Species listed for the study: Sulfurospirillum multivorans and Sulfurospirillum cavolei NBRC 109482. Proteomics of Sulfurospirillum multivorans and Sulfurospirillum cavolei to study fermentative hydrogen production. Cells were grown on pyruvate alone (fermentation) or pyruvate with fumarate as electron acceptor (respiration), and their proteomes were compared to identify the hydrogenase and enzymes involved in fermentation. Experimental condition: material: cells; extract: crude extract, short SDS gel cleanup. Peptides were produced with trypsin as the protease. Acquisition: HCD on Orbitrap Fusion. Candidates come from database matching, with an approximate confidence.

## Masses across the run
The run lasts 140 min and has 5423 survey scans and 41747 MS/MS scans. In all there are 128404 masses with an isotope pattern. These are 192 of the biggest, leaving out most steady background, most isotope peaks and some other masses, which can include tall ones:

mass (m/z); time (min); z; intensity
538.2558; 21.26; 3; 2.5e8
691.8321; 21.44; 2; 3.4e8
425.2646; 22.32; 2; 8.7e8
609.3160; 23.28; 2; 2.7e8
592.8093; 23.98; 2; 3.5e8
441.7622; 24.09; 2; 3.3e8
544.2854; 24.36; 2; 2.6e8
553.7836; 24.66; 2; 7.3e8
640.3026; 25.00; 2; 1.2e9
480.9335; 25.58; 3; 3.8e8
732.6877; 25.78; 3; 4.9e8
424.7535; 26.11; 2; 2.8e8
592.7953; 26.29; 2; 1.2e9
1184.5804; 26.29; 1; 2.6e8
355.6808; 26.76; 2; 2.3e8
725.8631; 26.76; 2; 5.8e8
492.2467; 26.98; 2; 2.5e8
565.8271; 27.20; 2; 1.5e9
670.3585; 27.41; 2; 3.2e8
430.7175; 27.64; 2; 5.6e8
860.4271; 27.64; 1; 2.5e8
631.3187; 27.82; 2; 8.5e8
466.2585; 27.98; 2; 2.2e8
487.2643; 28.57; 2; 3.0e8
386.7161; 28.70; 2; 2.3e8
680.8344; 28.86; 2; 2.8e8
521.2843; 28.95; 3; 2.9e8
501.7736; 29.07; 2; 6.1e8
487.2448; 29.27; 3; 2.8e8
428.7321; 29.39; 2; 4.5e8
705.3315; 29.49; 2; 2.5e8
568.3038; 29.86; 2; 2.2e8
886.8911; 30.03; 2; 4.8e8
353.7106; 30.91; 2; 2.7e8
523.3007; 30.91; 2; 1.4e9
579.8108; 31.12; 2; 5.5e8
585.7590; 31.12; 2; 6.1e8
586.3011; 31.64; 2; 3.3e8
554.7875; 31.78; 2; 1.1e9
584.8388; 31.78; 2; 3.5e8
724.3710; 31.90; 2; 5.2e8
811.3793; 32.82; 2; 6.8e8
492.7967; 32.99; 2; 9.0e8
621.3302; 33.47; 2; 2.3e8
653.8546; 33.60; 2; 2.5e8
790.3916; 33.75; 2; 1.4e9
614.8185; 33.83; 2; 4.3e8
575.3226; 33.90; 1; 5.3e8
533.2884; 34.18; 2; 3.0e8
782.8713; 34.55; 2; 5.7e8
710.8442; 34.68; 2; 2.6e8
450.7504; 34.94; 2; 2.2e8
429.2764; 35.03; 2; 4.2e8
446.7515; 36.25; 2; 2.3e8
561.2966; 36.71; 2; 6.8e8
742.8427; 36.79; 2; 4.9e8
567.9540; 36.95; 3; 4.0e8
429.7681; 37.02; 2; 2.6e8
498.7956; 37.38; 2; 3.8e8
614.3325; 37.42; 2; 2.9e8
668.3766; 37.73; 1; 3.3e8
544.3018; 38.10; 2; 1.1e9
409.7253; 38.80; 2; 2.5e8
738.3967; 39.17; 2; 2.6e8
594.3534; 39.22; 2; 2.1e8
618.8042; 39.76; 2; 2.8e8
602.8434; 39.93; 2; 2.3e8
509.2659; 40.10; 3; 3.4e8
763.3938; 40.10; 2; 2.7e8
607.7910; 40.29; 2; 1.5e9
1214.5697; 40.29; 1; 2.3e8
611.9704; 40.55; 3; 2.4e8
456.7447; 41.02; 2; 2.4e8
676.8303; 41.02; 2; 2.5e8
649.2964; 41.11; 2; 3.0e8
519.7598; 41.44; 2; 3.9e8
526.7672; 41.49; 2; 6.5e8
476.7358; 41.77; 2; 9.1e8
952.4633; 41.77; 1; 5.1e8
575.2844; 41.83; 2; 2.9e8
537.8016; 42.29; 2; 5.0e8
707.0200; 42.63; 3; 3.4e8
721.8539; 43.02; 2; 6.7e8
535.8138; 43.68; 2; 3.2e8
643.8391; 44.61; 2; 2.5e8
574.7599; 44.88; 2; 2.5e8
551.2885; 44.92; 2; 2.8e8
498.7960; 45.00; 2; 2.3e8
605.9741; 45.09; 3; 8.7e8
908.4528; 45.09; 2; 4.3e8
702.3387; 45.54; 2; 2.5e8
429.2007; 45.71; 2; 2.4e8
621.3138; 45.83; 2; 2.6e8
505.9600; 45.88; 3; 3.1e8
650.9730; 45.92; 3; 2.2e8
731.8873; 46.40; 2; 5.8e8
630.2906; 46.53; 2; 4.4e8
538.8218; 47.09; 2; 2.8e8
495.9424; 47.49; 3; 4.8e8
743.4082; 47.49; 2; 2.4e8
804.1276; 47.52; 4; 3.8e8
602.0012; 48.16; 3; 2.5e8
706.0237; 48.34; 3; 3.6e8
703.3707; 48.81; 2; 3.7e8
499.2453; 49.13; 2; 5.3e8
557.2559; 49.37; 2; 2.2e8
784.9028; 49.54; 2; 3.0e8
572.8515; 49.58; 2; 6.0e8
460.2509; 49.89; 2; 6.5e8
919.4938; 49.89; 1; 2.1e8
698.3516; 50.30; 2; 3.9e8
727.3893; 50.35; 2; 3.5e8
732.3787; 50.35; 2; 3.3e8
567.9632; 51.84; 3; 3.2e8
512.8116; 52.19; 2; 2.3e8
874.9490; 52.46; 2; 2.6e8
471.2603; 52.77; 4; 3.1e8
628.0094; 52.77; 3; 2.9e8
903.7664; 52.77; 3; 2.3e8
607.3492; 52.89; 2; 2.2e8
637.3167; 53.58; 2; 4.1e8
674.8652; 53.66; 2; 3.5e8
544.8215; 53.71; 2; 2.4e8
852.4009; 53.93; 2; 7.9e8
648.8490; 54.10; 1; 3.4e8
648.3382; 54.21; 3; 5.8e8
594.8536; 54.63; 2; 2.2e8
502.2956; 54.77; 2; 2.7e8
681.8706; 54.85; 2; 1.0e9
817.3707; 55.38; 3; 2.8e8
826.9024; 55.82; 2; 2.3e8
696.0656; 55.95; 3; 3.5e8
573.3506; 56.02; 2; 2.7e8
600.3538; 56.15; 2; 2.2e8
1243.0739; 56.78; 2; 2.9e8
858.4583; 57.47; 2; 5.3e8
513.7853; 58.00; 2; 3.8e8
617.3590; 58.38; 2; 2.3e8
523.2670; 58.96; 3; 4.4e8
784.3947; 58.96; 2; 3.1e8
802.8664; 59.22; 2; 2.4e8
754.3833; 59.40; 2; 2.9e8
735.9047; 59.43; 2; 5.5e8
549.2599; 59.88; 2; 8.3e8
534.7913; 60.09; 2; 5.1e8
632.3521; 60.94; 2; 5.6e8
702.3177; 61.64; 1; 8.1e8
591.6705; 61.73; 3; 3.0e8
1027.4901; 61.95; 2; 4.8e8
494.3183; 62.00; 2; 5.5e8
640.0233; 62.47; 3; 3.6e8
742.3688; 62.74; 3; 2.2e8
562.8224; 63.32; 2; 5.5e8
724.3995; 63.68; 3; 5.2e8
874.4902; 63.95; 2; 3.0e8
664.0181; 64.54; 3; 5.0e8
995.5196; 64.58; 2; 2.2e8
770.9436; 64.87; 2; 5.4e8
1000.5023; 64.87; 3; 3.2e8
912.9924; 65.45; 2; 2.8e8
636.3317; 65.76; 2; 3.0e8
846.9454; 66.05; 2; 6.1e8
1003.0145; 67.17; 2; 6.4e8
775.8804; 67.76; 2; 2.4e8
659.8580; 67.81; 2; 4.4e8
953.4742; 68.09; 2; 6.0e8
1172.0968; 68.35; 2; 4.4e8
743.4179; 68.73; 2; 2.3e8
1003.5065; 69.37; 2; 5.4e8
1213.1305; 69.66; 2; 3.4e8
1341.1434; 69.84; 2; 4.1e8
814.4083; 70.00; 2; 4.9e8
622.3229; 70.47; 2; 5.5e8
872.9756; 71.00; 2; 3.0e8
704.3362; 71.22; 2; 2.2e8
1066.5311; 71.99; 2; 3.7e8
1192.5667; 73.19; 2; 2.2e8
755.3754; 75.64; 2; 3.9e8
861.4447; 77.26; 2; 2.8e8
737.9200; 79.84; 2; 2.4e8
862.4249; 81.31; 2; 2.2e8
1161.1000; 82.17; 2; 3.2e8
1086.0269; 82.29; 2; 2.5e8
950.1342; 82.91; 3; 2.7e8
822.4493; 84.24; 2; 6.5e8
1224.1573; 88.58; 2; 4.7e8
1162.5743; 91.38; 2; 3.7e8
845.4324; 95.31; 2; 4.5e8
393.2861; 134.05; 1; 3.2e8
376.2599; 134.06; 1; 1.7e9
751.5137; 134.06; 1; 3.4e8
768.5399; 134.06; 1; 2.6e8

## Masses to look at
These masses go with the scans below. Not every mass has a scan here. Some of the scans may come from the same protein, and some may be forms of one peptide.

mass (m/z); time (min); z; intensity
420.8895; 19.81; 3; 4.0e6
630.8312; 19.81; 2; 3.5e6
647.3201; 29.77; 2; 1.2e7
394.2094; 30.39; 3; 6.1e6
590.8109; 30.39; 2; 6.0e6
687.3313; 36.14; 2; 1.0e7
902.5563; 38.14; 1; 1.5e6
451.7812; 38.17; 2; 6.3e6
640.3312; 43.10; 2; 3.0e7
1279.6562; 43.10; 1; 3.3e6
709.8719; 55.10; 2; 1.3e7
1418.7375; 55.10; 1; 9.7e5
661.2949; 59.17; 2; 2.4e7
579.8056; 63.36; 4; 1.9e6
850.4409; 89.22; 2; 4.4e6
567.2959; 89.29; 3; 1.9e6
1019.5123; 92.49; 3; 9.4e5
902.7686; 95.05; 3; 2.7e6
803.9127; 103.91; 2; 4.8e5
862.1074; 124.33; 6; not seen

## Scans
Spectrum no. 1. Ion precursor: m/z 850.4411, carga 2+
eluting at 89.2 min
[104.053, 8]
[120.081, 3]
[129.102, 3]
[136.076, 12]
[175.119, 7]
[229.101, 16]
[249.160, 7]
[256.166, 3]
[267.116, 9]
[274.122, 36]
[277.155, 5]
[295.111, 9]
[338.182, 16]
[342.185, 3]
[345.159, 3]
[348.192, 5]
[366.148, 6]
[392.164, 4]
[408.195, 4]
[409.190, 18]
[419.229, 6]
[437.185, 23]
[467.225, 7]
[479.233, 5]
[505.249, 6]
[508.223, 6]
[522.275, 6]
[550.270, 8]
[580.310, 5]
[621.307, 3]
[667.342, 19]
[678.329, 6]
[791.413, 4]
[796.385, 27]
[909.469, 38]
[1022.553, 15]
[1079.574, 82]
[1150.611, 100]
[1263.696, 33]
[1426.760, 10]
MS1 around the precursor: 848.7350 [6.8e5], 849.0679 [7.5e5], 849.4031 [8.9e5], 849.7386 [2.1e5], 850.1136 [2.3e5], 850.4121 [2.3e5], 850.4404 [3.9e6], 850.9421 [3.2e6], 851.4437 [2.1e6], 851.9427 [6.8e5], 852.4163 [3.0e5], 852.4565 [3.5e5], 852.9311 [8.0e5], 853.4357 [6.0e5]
What each peak is: 175.12 y1 | 338.18 y2 | 467.23 y3 | 580.31 y4 | 667.34 y5 | 796.39 y6 | 909.47 y7 | 1022.55 y8 | 1079.57 y9 | 1150.61 y10 | 1263.70 y11 | 1426.76 y12 | 274.12 b3 | 437.19 b4 | 550.27 b5 | 621.31 b6 | 678.33 b7 | 791.41 b8 | 409.19 a4 | 522.28 a5 | 249.16 int(YI-CO) | 267.12 int(MY-CO) | 277.16 int(YI) | 295.11 int(MY) | 348.19 int(YIA) | 366.15 int(AMY) | 408.20 int(MYI) | 479.23 int(AMYI) | 104.05 imm. M | 136.08 imm. Y
Top candidate: AAMYIAGLLESLEYR, 99%
Source protein: 4-hydroxy-tetrahydrodipicolinate synthase (dapA, A0AA86DZF3)

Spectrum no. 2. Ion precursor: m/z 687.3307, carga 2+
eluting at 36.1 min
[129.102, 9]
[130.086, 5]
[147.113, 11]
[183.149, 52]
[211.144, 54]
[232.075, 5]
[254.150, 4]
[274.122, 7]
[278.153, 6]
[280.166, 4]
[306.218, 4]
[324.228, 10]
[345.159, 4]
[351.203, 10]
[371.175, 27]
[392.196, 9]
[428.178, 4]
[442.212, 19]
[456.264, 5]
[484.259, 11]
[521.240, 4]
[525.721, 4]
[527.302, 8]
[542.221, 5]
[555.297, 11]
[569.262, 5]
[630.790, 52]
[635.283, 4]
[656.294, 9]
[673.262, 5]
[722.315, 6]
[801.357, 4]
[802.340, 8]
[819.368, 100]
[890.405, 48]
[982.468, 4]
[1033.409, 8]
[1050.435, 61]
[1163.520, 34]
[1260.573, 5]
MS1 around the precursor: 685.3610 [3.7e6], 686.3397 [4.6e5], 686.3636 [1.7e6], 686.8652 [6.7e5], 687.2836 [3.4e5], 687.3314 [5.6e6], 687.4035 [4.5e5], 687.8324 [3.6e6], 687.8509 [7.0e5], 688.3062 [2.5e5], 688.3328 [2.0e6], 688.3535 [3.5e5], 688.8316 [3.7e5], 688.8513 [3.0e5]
What each peak is: 147.11 y1 | 278.15 y2 | 392.20 y3 | 521.24 y4 | 635.28 y5 | 722.32 y6 | 819.37 y7 | 890.41 y8 | 1050.44 y9 | 525.72 y9++ | 1163.52 y10 | 1260.57 y11 | 630.79 y11++ | 211.14 b2 | 324.23 b3 | 484.26 b4 | 555.30 b5 | 982.47 b9 | 129.10 y1-H2O | 130.09 y1-NH3 | 801.36 y7-H2O | 802.34 y7-NH3 | 1033.41 y9-NH3 | 306.22 b3-H2O | 183.15 a2 | 456.26 a4 | 527.30 a5 | 232.08 int(C(+57.02)A) | 274.12 int(LC(+57.02)) | 345.16 int(LC(+57.02)A) | 371.18 int(PLC(+57.02)) | 428.18 int(PSNE) | 442.21 int(PLC(+57.02)A) | 542.22 int(PSNEN) | 673.26 int(PSNENM)
Top candidate: LPLC(+57.02)APSNENMK, 99%
Source protein: 4-hydroxy-tetrahydrodipicolinate synthase (dapA, A0AA86DZF3)

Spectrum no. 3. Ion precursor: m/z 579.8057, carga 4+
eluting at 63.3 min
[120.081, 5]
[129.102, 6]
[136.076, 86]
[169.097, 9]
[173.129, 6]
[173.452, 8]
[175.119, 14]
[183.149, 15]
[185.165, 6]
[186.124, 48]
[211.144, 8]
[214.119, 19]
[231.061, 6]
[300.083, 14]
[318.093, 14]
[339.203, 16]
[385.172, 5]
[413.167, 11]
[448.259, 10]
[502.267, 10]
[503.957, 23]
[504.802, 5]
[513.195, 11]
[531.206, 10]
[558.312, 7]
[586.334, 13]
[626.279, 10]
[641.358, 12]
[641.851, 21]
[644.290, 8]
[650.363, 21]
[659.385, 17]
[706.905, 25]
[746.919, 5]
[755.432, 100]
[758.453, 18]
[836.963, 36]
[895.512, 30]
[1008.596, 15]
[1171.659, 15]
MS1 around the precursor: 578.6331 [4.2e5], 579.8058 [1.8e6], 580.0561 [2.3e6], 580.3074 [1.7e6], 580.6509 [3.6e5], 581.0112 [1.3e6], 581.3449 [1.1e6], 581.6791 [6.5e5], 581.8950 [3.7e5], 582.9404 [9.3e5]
What each peak is: 175.12 y1 | 659.39 y5 | 758.45 y6 | 895.51 y7 | 448.26 y7++ | 1008.60 y8 | 504.80 y8++ | 1171.66 y9 | 586.33 y9++ | 650.36 y10++ | 706.91 y11++ | 755.43 y12++ | 503.96 y12+++ | 836.96 y13++ | 558.31 y13+++ | 214.12 b2 | 531.21 b5 | 644.29 b6 | 641.36 y10-H2O++ | 641.85 y10-NH3++ | 746.92 y12-NH3++ | 513.20 b5-H2O | 626.28 b6-H2O | 186.12 a2 | 183.15 int(PL-CO) | 211.14 int(PL) | 231.06 int(DD) | 300.08 int(DDS-H2O) | 318.09 int(DDS) | 339.20 int(PLQ) | 502.27 int(YPLQ) | 136.08 imm. Y
Top candidate: NVDDSIYPLQYLHVNELKR, 99%
Source protein: Ribosomal RNA small subunit methyltransferase G (rsmG, A0AA86ALN8)

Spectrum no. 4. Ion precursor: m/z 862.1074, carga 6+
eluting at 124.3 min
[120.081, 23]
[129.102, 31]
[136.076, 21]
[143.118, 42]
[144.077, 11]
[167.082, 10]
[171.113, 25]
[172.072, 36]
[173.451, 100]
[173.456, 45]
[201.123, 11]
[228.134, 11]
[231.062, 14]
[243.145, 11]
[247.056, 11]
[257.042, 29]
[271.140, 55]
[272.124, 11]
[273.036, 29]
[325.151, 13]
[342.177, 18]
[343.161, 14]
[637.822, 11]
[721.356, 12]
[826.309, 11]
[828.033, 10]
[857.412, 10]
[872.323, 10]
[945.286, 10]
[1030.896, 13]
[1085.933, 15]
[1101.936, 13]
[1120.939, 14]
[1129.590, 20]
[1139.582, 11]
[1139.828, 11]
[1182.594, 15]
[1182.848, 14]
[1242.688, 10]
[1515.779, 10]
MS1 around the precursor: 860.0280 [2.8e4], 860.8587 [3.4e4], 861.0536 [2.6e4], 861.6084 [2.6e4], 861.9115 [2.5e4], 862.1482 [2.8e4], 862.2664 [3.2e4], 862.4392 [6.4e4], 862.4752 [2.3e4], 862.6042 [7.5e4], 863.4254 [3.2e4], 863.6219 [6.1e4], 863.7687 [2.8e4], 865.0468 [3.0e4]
What each peak is: no assignments
Top candidate: none found

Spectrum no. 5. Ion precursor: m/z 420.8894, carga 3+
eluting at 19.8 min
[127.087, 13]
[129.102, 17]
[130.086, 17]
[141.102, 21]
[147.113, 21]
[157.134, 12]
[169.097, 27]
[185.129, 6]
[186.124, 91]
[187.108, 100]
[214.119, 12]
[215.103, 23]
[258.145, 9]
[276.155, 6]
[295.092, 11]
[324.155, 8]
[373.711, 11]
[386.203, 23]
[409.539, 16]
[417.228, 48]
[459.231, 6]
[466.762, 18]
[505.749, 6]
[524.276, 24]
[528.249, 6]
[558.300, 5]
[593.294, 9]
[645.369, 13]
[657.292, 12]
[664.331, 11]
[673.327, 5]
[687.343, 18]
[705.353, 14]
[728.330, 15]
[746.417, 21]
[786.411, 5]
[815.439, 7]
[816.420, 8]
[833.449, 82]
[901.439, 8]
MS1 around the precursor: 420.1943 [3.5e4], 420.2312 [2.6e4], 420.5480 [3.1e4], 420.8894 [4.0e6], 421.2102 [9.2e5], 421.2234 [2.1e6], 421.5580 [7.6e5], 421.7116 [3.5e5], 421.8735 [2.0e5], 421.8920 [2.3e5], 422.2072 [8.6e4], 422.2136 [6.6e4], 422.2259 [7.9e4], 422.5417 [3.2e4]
What each peak is: 147.11 y1 | 276.16 y2 | 645.37 y5 | 746.42 y6 | 373.71 y6++ | 833.45 y7 | 417.23 y7++ | 466.76 y8++ | 524.28 y9++ | 214.12 b2 | 129.10 y1-H2O | 130.09 y1-NH3 | 258.15 y2-H2O | 815.44 y7-H2O | 816.42 y7-NH3 | 186.12 a2 | 169.10 int(VS-H2O) | 187.11 int(VS) | 215.10 int(VD) | 459.23 int(STNR)
Top candidate: NVDVSTNRVEK, 99%
Source protein: Ribosomal RNA small subunit methyltransferase G (rsmG, A0AA86ALN8)

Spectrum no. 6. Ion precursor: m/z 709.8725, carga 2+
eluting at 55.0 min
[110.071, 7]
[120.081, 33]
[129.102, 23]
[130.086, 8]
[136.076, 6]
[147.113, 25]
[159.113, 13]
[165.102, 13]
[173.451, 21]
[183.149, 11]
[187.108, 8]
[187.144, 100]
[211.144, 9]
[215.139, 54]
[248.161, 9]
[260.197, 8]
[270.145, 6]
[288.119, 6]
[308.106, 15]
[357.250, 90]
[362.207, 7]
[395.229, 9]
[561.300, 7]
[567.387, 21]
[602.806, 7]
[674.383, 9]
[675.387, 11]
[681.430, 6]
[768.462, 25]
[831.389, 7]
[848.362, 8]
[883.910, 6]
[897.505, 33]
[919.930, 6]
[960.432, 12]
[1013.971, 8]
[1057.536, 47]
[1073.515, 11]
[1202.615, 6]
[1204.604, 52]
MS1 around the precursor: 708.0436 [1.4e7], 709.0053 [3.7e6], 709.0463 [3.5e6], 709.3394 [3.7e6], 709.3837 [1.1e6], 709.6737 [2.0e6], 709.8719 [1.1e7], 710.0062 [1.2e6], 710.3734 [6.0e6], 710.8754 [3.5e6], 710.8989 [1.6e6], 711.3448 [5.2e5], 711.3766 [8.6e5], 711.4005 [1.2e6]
What each peak is: 147.11 y1 | 260.20 y2 | 357.25 y3 | 567.39 y5 | 681.43 y6 | 768.46 y7 | 897.51 y8 | 1057.54 y9 | 1204.60 y10 | 602.81 y10++ | 215.14 b2 | 362.21 b3 | 129.10 y1-H2O | 130.09 y1-NH3 | 187.14 a2 | 183.15 int(PI-CO) | 211.14 int(PI) | 308.11 int(FC(+57.02)) | 120.08 imm. F
Top candidate: TLFC(+57.02)ESNPIPIK, 99%
Source protein: 4-hydroxy-tetrahydrodipicolinate synthase (dapA, A0AA86DZF3)

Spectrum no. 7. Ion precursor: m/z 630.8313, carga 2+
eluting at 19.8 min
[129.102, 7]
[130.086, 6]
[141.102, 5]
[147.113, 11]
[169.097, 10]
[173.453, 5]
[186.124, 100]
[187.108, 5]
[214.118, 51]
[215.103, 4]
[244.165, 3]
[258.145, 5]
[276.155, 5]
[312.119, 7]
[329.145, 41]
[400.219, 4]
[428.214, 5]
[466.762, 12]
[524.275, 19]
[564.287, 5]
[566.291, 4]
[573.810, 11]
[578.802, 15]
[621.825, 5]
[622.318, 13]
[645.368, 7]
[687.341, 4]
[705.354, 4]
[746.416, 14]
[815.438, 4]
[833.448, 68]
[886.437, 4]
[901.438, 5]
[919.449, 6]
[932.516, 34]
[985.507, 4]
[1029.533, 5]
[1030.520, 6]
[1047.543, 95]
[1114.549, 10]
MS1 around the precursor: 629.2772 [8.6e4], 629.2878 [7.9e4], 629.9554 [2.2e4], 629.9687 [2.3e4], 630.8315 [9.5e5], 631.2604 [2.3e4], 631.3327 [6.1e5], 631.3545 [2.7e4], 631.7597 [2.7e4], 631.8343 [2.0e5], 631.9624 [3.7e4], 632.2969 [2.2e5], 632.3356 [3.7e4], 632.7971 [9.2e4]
Same neutral mass as scan 5, at another charge and at about the same time. Recurring here: that scan's b2, y1, y2, y5, y6, y7, y8++ and y9++.
What each peak is: 147.11 y1 | 276.16 y2 | 645.37 y5 | 746.42 y6 | 833.45 y7 | 932.52 y8 | 466.76 y8++ | 1047.54 y9 | 524.28 y9++ | 573.81 y10++ | 214.12 b2 | 329.15 b3 | 428.21 b4 | 886.44 b8 | 985.51 b9 | 1114.55 b10 | 129.10 y1-H2O | 130.09 y1-NH3 | 258.15 y2-H2O | 815.44 y7-H2O | 1029.53 y9-H2O | 1030.52 y9-NH3 | 312.12 b3-NH3 | 186.12 a2 | 400.22 a4 | 621.83 precursor-H2O++ | 622.32 precursor-NH3++ | 169.10 int(VS-H2O) | 187.11 int(VS) | 215.10 int(VD)
Top candidate: NVDVSTNRVEK, 99%
Source protein: Ribosomal RNA small subunit methyltransferase G (rsmG, A0AA86ALN8)

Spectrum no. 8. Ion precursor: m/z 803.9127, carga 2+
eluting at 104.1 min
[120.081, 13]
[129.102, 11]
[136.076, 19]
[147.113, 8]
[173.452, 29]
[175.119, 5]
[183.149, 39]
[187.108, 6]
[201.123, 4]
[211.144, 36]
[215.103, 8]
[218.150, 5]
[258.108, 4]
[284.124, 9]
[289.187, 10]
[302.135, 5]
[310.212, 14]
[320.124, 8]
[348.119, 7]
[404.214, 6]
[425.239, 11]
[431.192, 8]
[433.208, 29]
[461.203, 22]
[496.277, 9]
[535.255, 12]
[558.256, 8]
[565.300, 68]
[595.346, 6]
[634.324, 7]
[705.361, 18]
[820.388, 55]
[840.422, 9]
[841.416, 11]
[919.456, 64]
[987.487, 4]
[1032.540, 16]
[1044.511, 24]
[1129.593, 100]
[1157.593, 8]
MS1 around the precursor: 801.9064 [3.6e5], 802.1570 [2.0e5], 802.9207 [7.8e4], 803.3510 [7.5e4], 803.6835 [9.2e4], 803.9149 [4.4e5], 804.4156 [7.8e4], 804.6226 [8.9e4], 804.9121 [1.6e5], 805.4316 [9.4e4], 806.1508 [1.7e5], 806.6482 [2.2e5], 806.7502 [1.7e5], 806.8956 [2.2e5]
What each peak is: no assignments
Top candidate: none found
Seems to contain ions of: DVSFIGFGTFSTATR [z=2] - 175.12 y1 | 215.10 b2 | 302.14 b3 | 840.42 y8 | 987.49 y9 | 1044.51 y10 | 1157.59 y11

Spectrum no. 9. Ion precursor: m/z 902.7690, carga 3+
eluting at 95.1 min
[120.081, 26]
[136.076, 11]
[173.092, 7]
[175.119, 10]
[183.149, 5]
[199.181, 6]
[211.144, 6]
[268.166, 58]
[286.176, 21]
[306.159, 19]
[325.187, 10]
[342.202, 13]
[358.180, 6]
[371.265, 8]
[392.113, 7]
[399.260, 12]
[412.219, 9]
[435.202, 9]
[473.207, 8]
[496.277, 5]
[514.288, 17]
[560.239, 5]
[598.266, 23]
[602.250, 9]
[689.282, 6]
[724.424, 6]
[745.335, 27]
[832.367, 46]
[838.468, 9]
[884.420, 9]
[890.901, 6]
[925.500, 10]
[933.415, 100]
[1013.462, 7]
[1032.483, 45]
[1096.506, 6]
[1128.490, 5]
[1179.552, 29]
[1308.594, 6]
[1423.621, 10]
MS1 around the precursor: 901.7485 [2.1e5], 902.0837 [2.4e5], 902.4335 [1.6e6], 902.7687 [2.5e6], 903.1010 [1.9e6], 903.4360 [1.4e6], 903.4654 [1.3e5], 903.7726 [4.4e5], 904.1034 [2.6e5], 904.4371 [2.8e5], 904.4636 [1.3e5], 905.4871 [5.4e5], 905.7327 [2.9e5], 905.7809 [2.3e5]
What each peak is: no assignments
Top candidate: none found

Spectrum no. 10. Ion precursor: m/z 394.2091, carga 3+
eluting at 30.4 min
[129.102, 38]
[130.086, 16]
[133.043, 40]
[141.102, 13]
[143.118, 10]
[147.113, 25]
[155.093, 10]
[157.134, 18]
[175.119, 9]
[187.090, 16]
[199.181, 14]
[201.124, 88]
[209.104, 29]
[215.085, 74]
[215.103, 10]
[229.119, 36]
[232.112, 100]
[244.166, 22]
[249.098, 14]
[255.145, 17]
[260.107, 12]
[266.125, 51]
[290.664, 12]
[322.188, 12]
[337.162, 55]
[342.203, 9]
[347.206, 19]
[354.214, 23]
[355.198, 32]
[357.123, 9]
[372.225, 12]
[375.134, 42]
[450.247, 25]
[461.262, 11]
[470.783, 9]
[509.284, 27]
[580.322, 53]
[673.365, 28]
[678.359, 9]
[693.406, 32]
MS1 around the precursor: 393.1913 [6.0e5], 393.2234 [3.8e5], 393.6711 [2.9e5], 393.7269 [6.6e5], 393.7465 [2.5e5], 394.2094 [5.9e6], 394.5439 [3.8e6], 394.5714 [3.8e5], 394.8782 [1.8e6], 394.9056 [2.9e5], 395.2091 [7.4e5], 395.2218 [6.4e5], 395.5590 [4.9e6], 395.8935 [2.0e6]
What each peak is: 147.11 y1 | 244.17 y2 | 372.23 y3 | 509.28 y4 | 255.15 y4++ | 580.32 y5 | 290.66 y5++ | 693.41 y6 | 347.21 y6++ | 461.26 y8++ | 260.11 b2 | 375.13 b3 | 129.10 y1-H2O | 130.09 y1-NH3 | 354.21 y3-H2O | 355.20 y3-NH3 | 357.12 b3-H2O | 133.04 a1 | 232.11 a2 | 201.12 int(DL-CO) | 209.10 int(AH) | 215.10 int(VD) | 229.12 int(DL) | 266.13 int(HQ) | 322.19 int(LAH) | 337.16 int(AHQ) | 342.20 int(DLL) | 450.25 int(LAHQ)
Top candidate: C(+57.02)VDLLAHQPK, 99%
Source protein: 4-hydroxy-tetrahydrodipicolinate synthase (dapA, A0AA86DZF3)

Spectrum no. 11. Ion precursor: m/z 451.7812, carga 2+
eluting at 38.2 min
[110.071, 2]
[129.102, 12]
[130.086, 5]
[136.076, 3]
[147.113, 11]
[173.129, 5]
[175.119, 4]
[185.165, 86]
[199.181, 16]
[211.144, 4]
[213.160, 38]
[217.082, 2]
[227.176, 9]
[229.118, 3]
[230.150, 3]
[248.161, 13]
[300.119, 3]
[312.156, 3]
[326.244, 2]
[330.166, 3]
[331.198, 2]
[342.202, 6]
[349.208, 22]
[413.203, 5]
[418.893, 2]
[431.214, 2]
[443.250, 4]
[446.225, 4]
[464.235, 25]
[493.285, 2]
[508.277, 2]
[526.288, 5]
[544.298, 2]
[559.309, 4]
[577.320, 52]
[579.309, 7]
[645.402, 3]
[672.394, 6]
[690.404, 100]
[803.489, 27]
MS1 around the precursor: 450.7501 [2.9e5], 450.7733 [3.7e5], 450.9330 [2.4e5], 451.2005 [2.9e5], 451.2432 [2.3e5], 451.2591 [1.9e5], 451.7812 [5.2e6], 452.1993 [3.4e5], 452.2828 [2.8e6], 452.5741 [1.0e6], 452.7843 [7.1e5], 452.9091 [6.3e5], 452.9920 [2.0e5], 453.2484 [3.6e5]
What each peak is: 147.11 y1 | 248.16 y2 | 349.21 y3 | 464.24 y4 | 577.32 y5 | 690.40 y6 | 803.49 y7 | 213.16 b2 | 326.24 b3 | 129.10 y1-H2O | 130.09 y1-NH3 | 230.15 y2-H2O | 331.20 y3-H2O | 446.23 y4-H2O | 559.31 y5-H2O | 672.39 y6-H2O | 185.17 a2 | 199.18 int(LI-CO) | 217.08 int(DT) | 227.18 int(LI) | 229.12 int(LD) | 312.16 int(LDT-H2O) | 330.17 int(LDT) | 342.20 int(ILD) | 431.21 int(LDTT) | 443.25 int(ILDT)
Top candidate: VLILDTTK, 99%
Source protein: Periplasmic protein (SMUL_3276, A0AA86ARE8)

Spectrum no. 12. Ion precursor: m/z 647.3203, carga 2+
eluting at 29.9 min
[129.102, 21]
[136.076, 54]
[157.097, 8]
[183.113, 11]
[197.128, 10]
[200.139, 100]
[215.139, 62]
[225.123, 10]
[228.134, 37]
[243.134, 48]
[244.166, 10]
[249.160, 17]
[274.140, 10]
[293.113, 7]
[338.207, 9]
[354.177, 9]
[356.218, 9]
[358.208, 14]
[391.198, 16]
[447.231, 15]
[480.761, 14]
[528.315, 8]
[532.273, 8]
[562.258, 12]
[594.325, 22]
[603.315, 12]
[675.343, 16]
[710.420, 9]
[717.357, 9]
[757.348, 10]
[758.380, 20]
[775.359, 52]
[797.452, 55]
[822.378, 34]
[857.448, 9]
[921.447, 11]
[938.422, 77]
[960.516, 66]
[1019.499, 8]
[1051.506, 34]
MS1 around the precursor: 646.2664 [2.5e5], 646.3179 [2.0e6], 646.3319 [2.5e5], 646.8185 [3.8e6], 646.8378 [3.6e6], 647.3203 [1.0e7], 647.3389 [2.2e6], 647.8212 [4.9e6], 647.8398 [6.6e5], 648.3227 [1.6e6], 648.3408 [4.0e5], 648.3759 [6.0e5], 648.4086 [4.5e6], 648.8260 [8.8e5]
What each peak is: 532.27 y4 | 775.36 y6 | 938.42 y7 | 1051.51 y8 | 243.13 b2 | 356.22 b3 | 129.10 y1-H2O | 757.35 y6-H2O | 225.12 b2-H2O | 338.21 b3-H2O | 215.14 a2 | 136.08 imm. Y
Top candidate: ELLYENEQQK, 90%
Source protein: Periplasmic protein (SMUL_3276, A0AA86ARE8)

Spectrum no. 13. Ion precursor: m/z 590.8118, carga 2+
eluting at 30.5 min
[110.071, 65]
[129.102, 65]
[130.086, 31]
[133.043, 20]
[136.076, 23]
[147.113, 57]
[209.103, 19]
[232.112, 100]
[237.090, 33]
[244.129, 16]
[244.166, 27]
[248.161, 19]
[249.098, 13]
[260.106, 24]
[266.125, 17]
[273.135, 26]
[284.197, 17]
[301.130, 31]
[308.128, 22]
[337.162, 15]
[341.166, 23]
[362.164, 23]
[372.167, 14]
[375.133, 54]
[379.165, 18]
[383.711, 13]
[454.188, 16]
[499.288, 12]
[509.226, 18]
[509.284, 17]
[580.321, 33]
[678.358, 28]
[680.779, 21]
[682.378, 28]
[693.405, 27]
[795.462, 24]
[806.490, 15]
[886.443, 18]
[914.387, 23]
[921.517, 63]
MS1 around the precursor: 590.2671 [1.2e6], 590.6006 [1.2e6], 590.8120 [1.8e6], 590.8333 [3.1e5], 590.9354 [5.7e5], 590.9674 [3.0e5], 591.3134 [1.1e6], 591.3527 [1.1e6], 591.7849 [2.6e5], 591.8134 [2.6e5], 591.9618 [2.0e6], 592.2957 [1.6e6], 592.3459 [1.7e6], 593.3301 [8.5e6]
The same neutral mass as scan 10, at another charge and at about the same time. Recurring here: that scan's b2, b3, y1, y2, y4, y5 and y6.
What each peak is: 147.11 y1 | 244.17 y2 | 509.28 y4 | 580.32 y5 | 693.41 y6 | 806.49 y7 | 921.52 y8 | 260.11 b2 | 375.13 b3 | 129.10 y1-H2O | 130.09 y1-NH3 | 133.04 a1 | 232.11 a2 | 209.10 int(AH) | 266.13 int(HQ) | 337.16 int(AHQ) | 110.07 imm. H
Top candidate: C(+57.02)VDLLAHQPK, 99%
Source protein: 4-hydroxy-tetrahydrodipicolinate synthase (dapA, A0AA86DZF3)

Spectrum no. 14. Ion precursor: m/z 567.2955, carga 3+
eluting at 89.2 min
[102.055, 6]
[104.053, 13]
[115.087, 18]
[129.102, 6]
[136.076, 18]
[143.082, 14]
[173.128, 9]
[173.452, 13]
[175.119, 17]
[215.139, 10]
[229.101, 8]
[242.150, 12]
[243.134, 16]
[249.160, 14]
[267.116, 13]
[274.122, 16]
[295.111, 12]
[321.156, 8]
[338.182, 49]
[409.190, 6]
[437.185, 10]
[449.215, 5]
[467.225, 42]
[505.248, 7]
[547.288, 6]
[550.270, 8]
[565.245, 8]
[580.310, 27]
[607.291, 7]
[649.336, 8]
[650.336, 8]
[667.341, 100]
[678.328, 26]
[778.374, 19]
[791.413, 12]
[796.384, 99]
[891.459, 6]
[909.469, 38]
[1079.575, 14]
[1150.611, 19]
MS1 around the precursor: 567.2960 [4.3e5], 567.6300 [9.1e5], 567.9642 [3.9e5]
The same neutral mass as scan 1, in a different charge state and at about the same time. Recurring here: that scan's y2, y3, y4, y5, y6, y7, y9 and y10.
What each peak is: 175.12 y1 | 338.18 y2 | 467.23 y3 | 580.31 y4 | 667.34 y5 | 796.38 y6 | 909.47 y7 | 1079.58 y9 | 1150.61 y10 | 143.08 b2 | 274.12 b3 | 437.19 b4 | 550.27 b5 | 678.33 b7 | 791.41 b8 | 321.16 y2-NH3 | 449.22 y3-H2O | 649.34 y5-H2O | 778.37 y6-H2O | 891.46 y7-H2O | 115.09 a2 | 409.19 a4 | 650.34 a7 | 215.14 int(LE-CO) | 242.15 int(IAG) | 243.13 int(LE) | 267.12 int(MY-CO) | 295.11 int(MY) | 102.06 imm. E | 104.05 imm. M | 136.08 imm. Y
Top candidate: AAMYIAGLLESLEYR, 99%
Source protein: 4-hydroxy-tetrahydrodipicolinate synthase (dapA, A0AA86DZF3)

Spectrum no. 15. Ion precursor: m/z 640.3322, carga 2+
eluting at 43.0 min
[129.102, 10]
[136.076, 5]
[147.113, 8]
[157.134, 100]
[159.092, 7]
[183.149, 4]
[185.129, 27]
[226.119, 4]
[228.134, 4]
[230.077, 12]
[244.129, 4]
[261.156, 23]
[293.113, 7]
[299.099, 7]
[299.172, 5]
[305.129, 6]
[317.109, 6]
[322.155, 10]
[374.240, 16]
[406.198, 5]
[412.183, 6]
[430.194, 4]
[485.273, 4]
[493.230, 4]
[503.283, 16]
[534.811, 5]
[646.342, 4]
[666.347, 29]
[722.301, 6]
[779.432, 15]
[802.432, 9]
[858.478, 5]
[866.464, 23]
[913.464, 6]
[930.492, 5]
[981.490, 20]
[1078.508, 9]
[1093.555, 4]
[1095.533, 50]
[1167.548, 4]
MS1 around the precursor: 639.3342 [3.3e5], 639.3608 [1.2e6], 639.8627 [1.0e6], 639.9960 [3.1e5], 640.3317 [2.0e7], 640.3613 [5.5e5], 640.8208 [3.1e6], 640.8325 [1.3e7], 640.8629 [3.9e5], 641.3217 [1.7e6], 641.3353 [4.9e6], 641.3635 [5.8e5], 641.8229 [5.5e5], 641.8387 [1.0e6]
What each peak is: 147.11 y1 | 261.16 y2 | 374.24 y3 | 503.28 y4 | 666.35 y5 | 779.43 y6 | 866.46 y7 | 981.49 y8 | 1095.53 y9 | 185.13 b2 | 299.17 b3 | 129.10 y1-H2O | 244.13 y2-NH3 | 485.27 y4-H2O | 1078.51 y9-NH3 | 157.13 a2 | 228.13 int(IN) | 230.08 int(ND) | 293.11 int(YE) | 299.10 int(NDS-H2O) | 317.11 int(NDS) | 406.20 int(LYE) | 430.19 int(INDS) | 493.23 int(SLYE) | 136.08 imm. Y
Top candidate: AINDSLYEINK, 99%
Source protein: 4-hydroxy-tetrahydrodipicolinate synthase (dapA, A0AA86DZF3)
Probably mixed in: WYQGVLQEEK [z=2] - 646.34 y5 | 802.43 y7 | 930.49 y8 | 1093.56 y9

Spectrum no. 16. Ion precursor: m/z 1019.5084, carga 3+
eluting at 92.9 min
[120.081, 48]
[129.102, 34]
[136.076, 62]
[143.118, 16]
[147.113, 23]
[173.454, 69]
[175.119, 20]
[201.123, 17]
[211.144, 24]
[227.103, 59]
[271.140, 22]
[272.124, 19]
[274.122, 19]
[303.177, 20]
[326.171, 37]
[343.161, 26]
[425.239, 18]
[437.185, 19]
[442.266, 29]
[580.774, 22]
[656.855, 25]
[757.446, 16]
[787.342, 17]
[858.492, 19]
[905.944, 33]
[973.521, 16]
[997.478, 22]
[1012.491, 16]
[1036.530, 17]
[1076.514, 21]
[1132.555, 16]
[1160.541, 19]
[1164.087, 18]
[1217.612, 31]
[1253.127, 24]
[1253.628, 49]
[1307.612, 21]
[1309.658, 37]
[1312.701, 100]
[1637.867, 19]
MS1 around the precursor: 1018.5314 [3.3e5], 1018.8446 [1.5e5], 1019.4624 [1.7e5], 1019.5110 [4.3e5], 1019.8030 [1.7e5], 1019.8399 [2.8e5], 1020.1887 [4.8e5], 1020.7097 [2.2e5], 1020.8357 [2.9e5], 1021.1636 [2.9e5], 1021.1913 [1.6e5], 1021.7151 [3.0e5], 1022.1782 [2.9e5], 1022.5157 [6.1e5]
What each peak is: 147.11 y1 | 1132.56 y19++ | 1217.61 y21++ | 1253.13 y22++ | 1309.66 y23++ | 274.12 b3 | 437.19 b4 | 129.10 y1-H2O | 136.08 imm. Y | 1253.63 y22++ M+1
Top candidate: AAMYIAGLLESLEYRLPLC(+57.02)APSNENMK with an M+2 precursor, 60%
Source protein: 4-hydroxy-tetrahydrodipicolinate synthase (dapA, A0AA86DZF3), if the peptide is right

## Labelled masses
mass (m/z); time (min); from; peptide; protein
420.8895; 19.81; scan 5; NVDVSTNRVEK; rsmG
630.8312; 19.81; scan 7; NVDVSTNRVEK; rsmG
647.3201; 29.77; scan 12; ELLYENEQQK; Periplasmic protein (A0AA86ARE8)
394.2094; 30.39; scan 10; C(+57.02)VDLLAHQPK; dapA
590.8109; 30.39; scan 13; C(+57.02)VDLLAHQPK; dapA
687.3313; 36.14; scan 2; LPLC(+57.02)APSNENMK; dapA
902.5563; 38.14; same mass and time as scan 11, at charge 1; VLILDTTK; Periplasmic protein (A0AA86ARE8)
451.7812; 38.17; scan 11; VLILDTTK; Periplasmic protein (A0AA86ARE8)
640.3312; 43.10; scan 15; AINDSLYEINK; dapA
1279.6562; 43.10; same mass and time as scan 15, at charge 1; AINDSLYEINK; dapA
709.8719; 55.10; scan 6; TLFC(+57.02)ESNPIPIK; dapA
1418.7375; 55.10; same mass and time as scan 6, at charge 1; TLFC(+57.02)ESNPIPIK; dapA
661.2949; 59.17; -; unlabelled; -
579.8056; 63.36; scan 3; NVDDSIYPLQYLHVNELKR; rsmG
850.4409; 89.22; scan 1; AAMYIAGLLESLEYR; dapA
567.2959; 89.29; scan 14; AAMYIAGLLESLEYR; dapA
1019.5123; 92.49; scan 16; AAMYIAGLLESLEYRLPLC(+57.02)APSNENMK with an M+2 precursor (uncertain); dapA, if the peptide is right
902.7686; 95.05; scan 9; unlabelled; -
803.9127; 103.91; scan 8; unlabelled; -
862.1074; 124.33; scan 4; unlabelled; -

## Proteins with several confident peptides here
- Scans 1, 2, 6, 10, 13, 14 and 15: 5 peptides of 4-hydroxy-tetrahydrodipicolinate synthase (dapA, A0AA86DZF3). These scans cover residues 174-183 and 234-283 of its 297 residues. Scan 16 may belong here too.
- Scans 3, 5 and 7: 2 peptides of Ribosomal RNA small subunit methyltransferase G (rsmG, A0AA86ALN8). These scans cover residues 42-60 and 108-118 of its 189 residues.
- Scans 11 and 12: 2 peptides of Periplasmic protein (SMUL_3276, A0AA86ARE8). These scans cover residues 89-96 and 111-120 of its 144 residues.